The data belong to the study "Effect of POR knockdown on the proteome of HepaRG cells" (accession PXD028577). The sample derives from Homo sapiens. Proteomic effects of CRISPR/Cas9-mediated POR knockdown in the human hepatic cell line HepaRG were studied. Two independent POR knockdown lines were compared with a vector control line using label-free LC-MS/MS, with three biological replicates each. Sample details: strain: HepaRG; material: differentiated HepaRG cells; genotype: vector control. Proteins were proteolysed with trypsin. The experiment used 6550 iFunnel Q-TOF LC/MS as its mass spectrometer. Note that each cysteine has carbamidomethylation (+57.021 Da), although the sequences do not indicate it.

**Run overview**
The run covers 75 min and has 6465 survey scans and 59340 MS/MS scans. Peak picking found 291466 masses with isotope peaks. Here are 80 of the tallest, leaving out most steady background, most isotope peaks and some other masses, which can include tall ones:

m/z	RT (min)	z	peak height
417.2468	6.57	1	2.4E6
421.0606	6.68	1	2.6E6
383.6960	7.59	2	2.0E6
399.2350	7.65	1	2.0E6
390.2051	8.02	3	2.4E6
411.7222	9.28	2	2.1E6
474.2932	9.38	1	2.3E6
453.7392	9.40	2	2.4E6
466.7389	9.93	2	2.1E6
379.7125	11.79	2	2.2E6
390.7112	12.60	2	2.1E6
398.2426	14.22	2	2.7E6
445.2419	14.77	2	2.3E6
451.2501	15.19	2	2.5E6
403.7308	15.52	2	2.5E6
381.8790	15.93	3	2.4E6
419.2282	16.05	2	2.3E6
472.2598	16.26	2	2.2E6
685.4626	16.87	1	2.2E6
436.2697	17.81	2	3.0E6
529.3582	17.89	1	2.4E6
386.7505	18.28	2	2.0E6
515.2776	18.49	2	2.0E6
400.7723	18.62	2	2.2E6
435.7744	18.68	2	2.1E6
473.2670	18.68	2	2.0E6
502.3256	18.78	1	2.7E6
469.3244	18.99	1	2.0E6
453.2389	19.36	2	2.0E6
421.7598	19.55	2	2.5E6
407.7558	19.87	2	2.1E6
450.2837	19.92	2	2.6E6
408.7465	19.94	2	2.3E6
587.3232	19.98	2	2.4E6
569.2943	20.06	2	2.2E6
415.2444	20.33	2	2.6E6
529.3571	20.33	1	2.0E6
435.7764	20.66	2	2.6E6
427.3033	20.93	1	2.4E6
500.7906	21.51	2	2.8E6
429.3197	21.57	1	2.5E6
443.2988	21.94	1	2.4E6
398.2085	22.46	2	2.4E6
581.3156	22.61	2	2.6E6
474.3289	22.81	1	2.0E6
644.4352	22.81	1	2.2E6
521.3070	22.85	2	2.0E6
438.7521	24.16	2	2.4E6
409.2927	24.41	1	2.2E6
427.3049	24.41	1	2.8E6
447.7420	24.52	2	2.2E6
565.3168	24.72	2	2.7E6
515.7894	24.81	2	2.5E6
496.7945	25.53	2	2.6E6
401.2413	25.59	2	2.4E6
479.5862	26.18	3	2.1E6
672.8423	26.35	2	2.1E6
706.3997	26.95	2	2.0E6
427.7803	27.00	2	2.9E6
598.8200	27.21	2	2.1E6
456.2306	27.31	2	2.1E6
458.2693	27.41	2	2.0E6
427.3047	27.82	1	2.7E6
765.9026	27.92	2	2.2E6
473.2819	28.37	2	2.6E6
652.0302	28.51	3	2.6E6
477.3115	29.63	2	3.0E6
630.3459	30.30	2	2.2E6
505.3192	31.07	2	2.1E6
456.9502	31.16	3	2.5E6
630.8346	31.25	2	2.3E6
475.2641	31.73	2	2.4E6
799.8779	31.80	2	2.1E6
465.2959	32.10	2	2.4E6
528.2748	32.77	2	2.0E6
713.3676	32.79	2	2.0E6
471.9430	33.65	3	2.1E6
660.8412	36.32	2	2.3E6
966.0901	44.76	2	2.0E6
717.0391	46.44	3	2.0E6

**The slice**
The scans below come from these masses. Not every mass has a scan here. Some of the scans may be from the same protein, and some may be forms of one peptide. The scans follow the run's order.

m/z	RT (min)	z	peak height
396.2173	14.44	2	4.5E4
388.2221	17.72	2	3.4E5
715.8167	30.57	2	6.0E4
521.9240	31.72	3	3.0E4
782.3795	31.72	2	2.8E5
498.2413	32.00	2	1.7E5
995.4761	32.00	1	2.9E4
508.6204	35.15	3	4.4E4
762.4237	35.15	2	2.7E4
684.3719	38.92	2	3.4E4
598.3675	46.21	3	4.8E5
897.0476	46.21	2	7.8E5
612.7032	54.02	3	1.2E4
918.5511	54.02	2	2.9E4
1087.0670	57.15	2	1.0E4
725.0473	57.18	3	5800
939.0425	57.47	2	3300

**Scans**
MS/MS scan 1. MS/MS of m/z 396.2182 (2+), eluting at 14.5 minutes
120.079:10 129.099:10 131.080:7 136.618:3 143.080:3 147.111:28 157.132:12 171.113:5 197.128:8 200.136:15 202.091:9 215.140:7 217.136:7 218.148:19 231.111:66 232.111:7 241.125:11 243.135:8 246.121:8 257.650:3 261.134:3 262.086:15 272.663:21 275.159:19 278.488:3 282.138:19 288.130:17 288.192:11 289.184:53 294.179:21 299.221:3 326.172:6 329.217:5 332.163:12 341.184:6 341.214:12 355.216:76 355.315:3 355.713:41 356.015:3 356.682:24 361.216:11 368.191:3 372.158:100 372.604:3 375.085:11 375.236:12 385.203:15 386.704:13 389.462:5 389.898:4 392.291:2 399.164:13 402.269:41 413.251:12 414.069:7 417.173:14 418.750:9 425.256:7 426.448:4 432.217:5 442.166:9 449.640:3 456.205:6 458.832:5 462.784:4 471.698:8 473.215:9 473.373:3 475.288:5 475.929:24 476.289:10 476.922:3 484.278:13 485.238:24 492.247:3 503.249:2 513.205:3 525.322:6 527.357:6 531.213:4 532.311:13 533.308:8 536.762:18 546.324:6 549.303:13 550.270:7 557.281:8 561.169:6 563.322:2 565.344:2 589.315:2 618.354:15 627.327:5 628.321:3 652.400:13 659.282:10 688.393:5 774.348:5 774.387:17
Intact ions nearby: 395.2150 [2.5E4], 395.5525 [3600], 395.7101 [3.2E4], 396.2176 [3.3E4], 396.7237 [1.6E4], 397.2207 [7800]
Ion assignments: 147.111 = y_1; 218.148 = y_2; 289.184 = y_3; 402.269 = y_4; 549.303 = y_5; 275.159 = y_5^2; 243.135 = b_2; 503.249 = b_4; 200.136 = y_2-18; 372.158 = b_3-18; 485.238 = b_4-18; 215.140 = a_2; 332.163 = int(M(+15.99)LA)
Leading candidate: EIM(+15.99)LAAK (99%)

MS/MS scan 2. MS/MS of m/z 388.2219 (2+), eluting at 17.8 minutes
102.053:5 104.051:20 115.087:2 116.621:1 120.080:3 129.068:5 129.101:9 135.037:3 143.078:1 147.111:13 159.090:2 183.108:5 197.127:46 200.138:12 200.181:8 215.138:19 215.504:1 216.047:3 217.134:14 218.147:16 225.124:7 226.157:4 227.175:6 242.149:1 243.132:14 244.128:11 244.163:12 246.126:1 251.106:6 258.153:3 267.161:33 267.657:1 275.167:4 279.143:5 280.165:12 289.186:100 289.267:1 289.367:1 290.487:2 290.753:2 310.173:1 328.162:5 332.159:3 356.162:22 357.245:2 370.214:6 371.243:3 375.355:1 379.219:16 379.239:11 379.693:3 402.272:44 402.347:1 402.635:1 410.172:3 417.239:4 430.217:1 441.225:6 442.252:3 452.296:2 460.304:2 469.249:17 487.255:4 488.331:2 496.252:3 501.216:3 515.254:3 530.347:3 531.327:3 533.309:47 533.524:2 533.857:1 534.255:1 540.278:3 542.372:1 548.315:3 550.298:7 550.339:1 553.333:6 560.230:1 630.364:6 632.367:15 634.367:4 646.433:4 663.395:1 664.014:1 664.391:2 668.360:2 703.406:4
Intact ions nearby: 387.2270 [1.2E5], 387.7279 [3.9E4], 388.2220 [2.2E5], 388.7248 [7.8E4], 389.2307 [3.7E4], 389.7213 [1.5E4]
Relative to scan 1, this peptide measures about 15.99 Da lighter. Shared peaks include that scan's b_2, y_1, y_2, y_3 and y_4. Moved by the same mass, divided by the ion's charge: scan 1's b_4 to 487.255, y_5 to 533.309, y_5^2 to 267.161.
Ion assignments: 147.111 = y_1; 218.147 = y_2; 289.186 = y_3; 402.272 = y_4; 533.309 = y_5; 267.161 = y_5^2; 243.132 = b_2; 487.255 = b_4; 129.101 = y_1-18; 200.138 = y_2-18; 225.124 = b_2-18; 356.162 = b_3-18; 469.249 = b_4-18; 540.278 = b_5-18; 102.053 = a_1; 215.138 = a_2; 379.219 = precursor-18^2; 104.051 = imm. M
Leading candidate: EIMLAAK (99%)

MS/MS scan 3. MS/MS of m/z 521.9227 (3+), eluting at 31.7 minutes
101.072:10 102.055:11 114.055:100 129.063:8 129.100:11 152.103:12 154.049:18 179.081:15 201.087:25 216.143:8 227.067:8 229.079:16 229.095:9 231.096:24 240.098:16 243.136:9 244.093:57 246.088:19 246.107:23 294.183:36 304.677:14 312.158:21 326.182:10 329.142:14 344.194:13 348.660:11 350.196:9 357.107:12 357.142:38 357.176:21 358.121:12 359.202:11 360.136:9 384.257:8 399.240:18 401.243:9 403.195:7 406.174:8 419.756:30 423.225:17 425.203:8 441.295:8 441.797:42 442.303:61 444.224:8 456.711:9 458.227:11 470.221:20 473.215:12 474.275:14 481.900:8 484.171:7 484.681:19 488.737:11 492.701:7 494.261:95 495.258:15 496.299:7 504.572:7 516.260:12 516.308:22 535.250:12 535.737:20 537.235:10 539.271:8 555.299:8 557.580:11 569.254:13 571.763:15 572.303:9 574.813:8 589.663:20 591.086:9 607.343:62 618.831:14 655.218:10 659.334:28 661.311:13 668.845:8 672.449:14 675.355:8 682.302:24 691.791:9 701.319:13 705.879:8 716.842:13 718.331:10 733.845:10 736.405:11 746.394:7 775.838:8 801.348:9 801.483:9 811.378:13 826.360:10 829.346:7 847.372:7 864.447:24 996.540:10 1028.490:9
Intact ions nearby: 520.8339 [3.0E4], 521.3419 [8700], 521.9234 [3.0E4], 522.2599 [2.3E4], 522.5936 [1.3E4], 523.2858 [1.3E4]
Ion assignments: 294.183 = y_2; 423.225 = y_3; 494.261 = y_4; 607.343 = y_5; 864.447 = y_7; 114.055 = b_1; 229.079 = b_2; 357.142 = b_3; 470.221 = b_4; 829.346 = b_7; 359.202 = y_6-18^2; 488.737 = y_8-17^2; 659.334 = y_11-18^2; 716.842 = y_12-18^2; 682.302 = b_6-18; 201.087 = a_2; 329.142 = a_3; 357.176 = int(DQL); 458.227 = int(DQLT); 101.072 = imm. Q; 102.055 = imm. E
Leading candidate: (+42.01)-ADQLTEEQIAEFK (99%)

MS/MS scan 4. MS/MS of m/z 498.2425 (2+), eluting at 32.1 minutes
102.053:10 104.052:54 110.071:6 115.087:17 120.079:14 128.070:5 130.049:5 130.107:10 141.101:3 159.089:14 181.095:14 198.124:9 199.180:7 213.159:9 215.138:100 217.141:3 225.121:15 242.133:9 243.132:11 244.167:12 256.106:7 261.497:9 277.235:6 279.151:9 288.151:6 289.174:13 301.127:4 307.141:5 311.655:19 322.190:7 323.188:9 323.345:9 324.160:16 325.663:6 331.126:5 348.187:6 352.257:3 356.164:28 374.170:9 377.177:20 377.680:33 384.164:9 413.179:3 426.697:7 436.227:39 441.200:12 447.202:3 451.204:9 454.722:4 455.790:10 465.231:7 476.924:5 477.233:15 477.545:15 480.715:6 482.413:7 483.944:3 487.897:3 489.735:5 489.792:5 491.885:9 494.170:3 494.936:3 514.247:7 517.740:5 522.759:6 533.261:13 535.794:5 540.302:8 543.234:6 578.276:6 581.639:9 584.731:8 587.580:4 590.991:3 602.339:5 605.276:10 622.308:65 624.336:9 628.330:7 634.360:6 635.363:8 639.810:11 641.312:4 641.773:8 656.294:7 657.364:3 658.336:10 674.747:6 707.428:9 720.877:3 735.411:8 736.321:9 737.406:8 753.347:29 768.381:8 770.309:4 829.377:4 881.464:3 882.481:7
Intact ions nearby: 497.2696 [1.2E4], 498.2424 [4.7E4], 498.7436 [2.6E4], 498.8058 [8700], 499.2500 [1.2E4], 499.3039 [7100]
Ion assignments: 322.190 = y_2; 436.227 = y_3; 622.308 = y_4; 311.655 = y_4^2; 753.347 = y_5; 377.177 = y_5^2; 243.132 = b_2; 374.170 = b_3; 605.276 = y_4-17; 736.321 = y_5-17; 225.121 = b_2-18; 356.164 = b_3-18; 102.053 = a_1; 215.138 = a_2; 301.127 = int(WN); 104.052 = imm. M; 120.079 = imm. F; 159.089 = imm. W
Leading candidate: ELMWNFR (95%)

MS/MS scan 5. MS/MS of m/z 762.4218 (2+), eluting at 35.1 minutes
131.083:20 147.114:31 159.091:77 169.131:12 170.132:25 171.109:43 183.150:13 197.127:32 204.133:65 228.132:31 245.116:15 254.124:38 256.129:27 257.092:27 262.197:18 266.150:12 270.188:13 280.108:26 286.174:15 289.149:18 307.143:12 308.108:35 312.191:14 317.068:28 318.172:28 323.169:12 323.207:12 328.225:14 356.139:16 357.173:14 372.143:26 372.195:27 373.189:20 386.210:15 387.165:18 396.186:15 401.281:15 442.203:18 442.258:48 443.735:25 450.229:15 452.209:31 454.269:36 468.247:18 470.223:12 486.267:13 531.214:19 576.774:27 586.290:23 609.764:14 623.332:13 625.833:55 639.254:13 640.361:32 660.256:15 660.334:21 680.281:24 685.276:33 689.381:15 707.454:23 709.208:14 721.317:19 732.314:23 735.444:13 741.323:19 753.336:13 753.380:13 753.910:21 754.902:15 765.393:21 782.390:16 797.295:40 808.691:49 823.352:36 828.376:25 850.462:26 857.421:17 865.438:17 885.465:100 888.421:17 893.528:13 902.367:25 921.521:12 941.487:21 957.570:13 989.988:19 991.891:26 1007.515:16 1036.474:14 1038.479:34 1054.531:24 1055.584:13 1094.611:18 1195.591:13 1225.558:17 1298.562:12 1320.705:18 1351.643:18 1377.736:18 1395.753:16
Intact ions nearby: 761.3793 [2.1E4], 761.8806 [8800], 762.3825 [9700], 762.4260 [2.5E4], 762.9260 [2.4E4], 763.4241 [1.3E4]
Ion assignments: 147.114 = y_1; 204.133 = y_2; 318.172 = y_3; 270.188 = b_2; 454.269 = b_4; 735.444 = b_7; 921.521 = b_8; 1320.705 = b_11; 1377.736 = b_12; 689.381 = b_12^2; 586.290 = y_5-17; 885.465 = y_7-17; 707.454 = a_7; 893.528 = a_8; 753.910 = precursor-17^2; 159.091 = imm. W
Leading candidate: RLPSPALWWVNGK (90%)

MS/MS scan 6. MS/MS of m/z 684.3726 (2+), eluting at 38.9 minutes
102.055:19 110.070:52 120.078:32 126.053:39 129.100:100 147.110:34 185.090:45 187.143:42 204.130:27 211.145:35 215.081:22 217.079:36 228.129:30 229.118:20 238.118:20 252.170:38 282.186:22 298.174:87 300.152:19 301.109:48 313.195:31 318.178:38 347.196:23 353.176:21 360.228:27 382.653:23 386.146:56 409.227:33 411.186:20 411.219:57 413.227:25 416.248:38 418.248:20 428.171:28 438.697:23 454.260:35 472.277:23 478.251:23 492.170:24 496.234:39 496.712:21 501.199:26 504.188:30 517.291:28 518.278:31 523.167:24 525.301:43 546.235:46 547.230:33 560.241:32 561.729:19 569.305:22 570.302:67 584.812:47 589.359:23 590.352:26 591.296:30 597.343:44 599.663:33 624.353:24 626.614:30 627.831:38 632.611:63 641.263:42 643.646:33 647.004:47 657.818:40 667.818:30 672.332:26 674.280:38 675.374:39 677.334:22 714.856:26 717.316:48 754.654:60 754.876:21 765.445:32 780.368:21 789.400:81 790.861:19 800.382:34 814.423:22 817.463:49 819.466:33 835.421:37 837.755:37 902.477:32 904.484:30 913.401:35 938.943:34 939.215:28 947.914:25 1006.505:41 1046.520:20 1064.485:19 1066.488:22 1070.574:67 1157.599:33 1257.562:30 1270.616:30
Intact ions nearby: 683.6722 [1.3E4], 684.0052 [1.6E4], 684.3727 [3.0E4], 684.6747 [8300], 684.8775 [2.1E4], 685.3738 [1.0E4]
Relative to scan 5, this peptide measures about 156.10 Da lighter. Recurring here: that scan's y_1, y_2 and y_3. Moved by the same mass: scan 5's b_4 to 298.174 (b_3 here).
Ion assignments: 147.110 = y_1; 204.130 = y_2; 318.178 = y_3; 789.400 = y_6; 902.477 = y_7; 1070.574 = y_9; 1157.599 = y_10; 627.831 = y_11^2; 211.145 = b_2; 298.174 = b_3; 765.445 = b_7; 129.100 = y_1-18; 570.302 = y_10-18^2; 675.374 = precursor-18^2
Leading candidate: LPSPALWWVNGK (90%)

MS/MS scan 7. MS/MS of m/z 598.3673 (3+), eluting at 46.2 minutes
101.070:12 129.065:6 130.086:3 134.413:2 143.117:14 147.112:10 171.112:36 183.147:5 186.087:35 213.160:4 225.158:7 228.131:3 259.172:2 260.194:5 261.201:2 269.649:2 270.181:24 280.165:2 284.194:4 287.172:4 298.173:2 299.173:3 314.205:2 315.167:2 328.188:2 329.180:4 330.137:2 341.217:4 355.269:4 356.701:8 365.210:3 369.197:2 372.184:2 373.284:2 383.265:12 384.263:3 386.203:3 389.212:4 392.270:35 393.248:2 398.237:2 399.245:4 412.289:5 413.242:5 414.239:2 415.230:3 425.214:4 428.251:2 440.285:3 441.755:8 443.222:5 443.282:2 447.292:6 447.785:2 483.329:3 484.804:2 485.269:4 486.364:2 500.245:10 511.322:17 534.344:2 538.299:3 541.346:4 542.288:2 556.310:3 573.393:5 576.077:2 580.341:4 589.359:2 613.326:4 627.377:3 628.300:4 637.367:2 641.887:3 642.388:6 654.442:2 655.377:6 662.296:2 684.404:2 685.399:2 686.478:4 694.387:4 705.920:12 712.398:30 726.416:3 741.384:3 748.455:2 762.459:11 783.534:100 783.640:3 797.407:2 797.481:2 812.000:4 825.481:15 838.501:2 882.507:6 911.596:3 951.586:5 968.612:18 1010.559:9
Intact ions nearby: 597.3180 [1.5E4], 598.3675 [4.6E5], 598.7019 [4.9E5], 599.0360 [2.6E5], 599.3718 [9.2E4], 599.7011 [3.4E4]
Ion assignments: 147.112 = y_1; 260.194 = y_2; 373.284 = y_3; 486.364 = y_4; 573.393 = y_5; 686.478 = y_6; 783.534 = y_7; 392.270 = y_7^2; 911.596 = y_8; 968.612 = y_9; 484.804 = y_9^2; 541.346 = y_10^2; 641.887 = y_13^2; 705.920 = y_15^2; 762.459 = y_16^2; 812.000 = y_17^2; 171.112 = b_2; 270.181 = b_3; 383.265 = b_4; 440.285 = b_5; 511.322 = b_6; 655.377 = b_8; 712.398 = b_9; 825.481 = b_10; 882.507 = b_11; 1010.559 = b_12; 130.086 = y_1-17; 355.269 = y_3-18; 447.292 = y_8-18^2; 447.785 = y_8-17^2; 951.586 = y_9-17; 589.359 = y_12-18^2; 838.501 = y_18-18^2; 580.341 = b_7-18; 637.367 = b_8-18; 694.387 = b_9-18; 143.117 = a_2; 412.289 = a_5; 483.329 = a_6; 627.377 = a_8; 684.404 = a_9; 797.481 = a_10; 129.065 = int(GA); 186.087 = int(GQ); 213.160 = int(VL); 280.165 = int(PLS-18); 284.194 = int(AVL); 298.173 = int(PLS); 299.173 = int(IGQ); 314.205 = int(LSL); 315.167 = int(SGGI); 329.180 = int(LGAS); 341.217 = int(AVLG); 101.070 = imm. Q
Leading candidate: VAVLGASGGIGQPLSLLLK (99%)

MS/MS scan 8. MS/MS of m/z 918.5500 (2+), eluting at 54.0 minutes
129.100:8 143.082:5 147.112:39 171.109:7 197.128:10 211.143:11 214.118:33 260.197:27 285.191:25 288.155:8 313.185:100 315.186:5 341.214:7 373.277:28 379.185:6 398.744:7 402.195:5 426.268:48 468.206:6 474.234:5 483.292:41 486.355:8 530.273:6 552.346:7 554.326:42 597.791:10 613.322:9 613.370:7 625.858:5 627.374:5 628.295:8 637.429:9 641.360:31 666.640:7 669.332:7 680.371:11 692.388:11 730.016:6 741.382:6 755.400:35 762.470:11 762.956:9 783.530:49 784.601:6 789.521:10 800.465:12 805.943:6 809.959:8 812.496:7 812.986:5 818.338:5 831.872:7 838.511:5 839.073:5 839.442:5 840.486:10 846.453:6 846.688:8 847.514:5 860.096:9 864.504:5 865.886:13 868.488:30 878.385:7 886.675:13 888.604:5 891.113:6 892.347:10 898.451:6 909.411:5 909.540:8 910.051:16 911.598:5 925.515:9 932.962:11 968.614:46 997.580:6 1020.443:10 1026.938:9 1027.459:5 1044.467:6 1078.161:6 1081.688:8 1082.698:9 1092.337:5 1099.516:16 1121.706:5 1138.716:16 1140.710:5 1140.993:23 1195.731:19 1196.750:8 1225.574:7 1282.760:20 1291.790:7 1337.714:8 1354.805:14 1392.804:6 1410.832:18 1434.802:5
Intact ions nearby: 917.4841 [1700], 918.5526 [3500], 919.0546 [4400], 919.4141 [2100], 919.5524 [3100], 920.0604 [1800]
Relative to scan 7, the neutral mass is about 43.01 Da heavier. Recurring here: scan 7's y_1, y_2, y_3, y_7, y_8, y_9 and y_16^2. Moved by the same mass: that scan's b_2 to 214.118, b_3 to 313.185, b_4 to 426.268, b_5 to 483.292, b_6 to 554.326.
Ion assignments: 147.112 = y_1; 260.197 = y_2; 373.277 = y_3; 783.530 = y_7; 911.598 = y_8; 968.614 = y_9; 1081.688 = y_10; 1138.716 = y_11; 1195.731 = y_12; 1282.760 = y_13; 1410.832 = y_15; 762.470 = y_16^2; 847.514 = y_18^2; 143.082 = b_1; 214.118 = b_2; 313.185 = b_3; 426.268 = b_4; 483.292 = b_5; 554.326 = b_6; 641.360 = b_7; 755.400 = b_9; 868.488 = b_10; 925.515 = b_11; 1121.706 = y_11-17; 1392.804 = y_15-18; 838.511 = y_18-18^2; 680.371 = b_8-18; 285.191 = a_3; 840.486 = a_10; 909.540 = precursor-18^2; 910.051 = precursor-17^2; 211.143 = int(PL); 637.429 = int(PLSLLL); 1082.698 = y_10 13C
Leading candidate: (+43.01)-VAVLGASGGIGQPLSLLLK (90%)

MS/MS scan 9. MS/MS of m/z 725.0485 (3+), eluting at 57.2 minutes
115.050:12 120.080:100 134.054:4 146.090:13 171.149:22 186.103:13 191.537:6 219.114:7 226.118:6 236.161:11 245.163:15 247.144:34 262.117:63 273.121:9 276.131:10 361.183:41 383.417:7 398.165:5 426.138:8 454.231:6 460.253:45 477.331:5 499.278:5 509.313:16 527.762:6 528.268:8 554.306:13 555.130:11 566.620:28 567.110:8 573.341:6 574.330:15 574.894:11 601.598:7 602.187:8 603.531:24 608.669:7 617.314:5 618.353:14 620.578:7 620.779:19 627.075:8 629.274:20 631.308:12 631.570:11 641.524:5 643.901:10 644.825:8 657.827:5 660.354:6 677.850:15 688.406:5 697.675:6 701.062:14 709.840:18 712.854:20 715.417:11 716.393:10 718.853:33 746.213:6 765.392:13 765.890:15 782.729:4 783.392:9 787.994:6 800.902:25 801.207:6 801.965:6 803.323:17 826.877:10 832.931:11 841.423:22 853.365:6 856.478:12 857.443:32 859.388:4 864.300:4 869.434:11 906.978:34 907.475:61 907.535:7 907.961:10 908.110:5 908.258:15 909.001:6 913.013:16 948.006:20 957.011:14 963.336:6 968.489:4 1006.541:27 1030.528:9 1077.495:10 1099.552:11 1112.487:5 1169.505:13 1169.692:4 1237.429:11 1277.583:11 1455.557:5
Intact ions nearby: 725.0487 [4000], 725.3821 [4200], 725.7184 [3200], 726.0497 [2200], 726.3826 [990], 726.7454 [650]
Ion assignments: 618.353 = y_5; 527.762 = y_9^2; 657.827 = y_11^2; 765.392 = y_13^2; 800.902 = y_14^2; 857.443 = y_15^2; 906.978 = y_16^2; 115.050 = b_1; 262.117 = b_2; 361.183 = b_3; 460.253 = b_4; 573.341 = b_5; 1006.541 = b_9; 712.854 = y_12-18^2; 948.006 = y_17-17^2; 120.080 = imm. F; 528.268 = y_9^2 13C; 765.890 = y_13^2 13C; 907.475 = y_16^2 13C
Leading candidate: (+43.01)-AFVVLASQFLSHDPEQLTK (90%)

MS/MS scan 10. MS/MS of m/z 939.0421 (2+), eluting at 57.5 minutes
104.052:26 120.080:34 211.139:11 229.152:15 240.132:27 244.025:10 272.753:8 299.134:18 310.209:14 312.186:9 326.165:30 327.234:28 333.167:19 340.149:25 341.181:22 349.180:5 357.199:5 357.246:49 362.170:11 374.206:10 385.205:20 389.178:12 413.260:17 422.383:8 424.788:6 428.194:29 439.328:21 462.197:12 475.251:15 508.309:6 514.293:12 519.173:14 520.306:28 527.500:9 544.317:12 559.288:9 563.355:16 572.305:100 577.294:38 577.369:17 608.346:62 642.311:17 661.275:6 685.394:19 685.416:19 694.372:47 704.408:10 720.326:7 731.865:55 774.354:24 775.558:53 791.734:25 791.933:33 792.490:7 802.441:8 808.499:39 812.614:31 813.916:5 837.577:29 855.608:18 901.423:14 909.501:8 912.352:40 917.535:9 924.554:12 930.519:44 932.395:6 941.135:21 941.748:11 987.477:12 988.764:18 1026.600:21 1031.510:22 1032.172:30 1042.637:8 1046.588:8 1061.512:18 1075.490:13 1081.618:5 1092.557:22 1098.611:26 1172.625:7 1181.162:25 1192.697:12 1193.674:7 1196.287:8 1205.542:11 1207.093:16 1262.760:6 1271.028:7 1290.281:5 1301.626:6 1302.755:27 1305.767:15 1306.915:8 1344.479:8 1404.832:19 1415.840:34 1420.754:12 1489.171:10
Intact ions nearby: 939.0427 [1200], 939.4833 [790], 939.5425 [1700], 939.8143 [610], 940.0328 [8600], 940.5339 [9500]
Ion assignments: 357.246 = y_3; 520.306 = y_4; 694.372 = y_6; 1192.697 = y_10; 1305.767 = y_11; 1404.832 = y_12; 572.305 = b_5; 685.394 = b_6; 930.519 = precursor-17^2; 120.080 = imm. F
Leading candidate: FDPLVILK(+43.01)TLSSYPIK (40%)

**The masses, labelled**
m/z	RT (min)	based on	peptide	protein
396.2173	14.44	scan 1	EIM(+15.99)LAAK	COX5B
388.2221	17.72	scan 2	EIMLAAK	COX5B
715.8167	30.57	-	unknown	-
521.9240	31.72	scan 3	(+42.01)-ADQLTEEQIAEFK	CALM1
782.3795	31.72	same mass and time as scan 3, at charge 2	(+42.01)-ADQLTEEQIAEFK	CALM1
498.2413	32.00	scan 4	ELMWNFR	ACSM2A (or a close relative)
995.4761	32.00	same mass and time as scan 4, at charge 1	ELMWNFR	ACSM2A (or a close relative)
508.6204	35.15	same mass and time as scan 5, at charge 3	RLPSPALWWVNGK	ACSM2A (or a close relative)
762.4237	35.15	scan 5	RLPSPALWWVNGK	ACSM2A (or a close relative)
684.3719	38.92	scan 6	LPSPALWWVNGK	ACSM2A (or a close relative)
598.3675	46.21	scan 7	VAVLGASGGIGQPLSLLLK	MDH2
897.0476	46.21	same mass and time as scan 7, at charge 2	VAVLGASGGIGQPLSLLLK	MDH2
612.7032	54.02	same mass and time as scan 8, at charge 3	(+43.01)-VAVLGASGGIGQPLSLLLK	MDH2
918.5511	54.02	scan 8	(+43.01)-VAVLGASGGIGQPLSLLLK	MDH2
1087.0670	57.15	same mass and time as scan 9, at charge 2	(+43.01)-AFVVLASQFLSHDPEQLTK	ACSM2A
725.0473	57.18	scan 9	(+43.01)-AFVVLASQFLSHDPEQLTK	ACSM2A
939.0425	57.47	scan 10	FDPLVILK(+43.01)TLSSYPIK (only a guess)	ACSM2A (or a close relative), if the peptide is right

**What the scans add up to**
- Scans 4, 5, 6 and 9: 4 peptides of Acyl-coenzyme A synthetase ACSM2A, mitochondrial (ACSM2A, Q08AH3). These scans cover residues 63-75, 78-84 and 507-525 of its 577 residues. 3 of the peptides could also come from a close relative. Scan 10 may belong here too.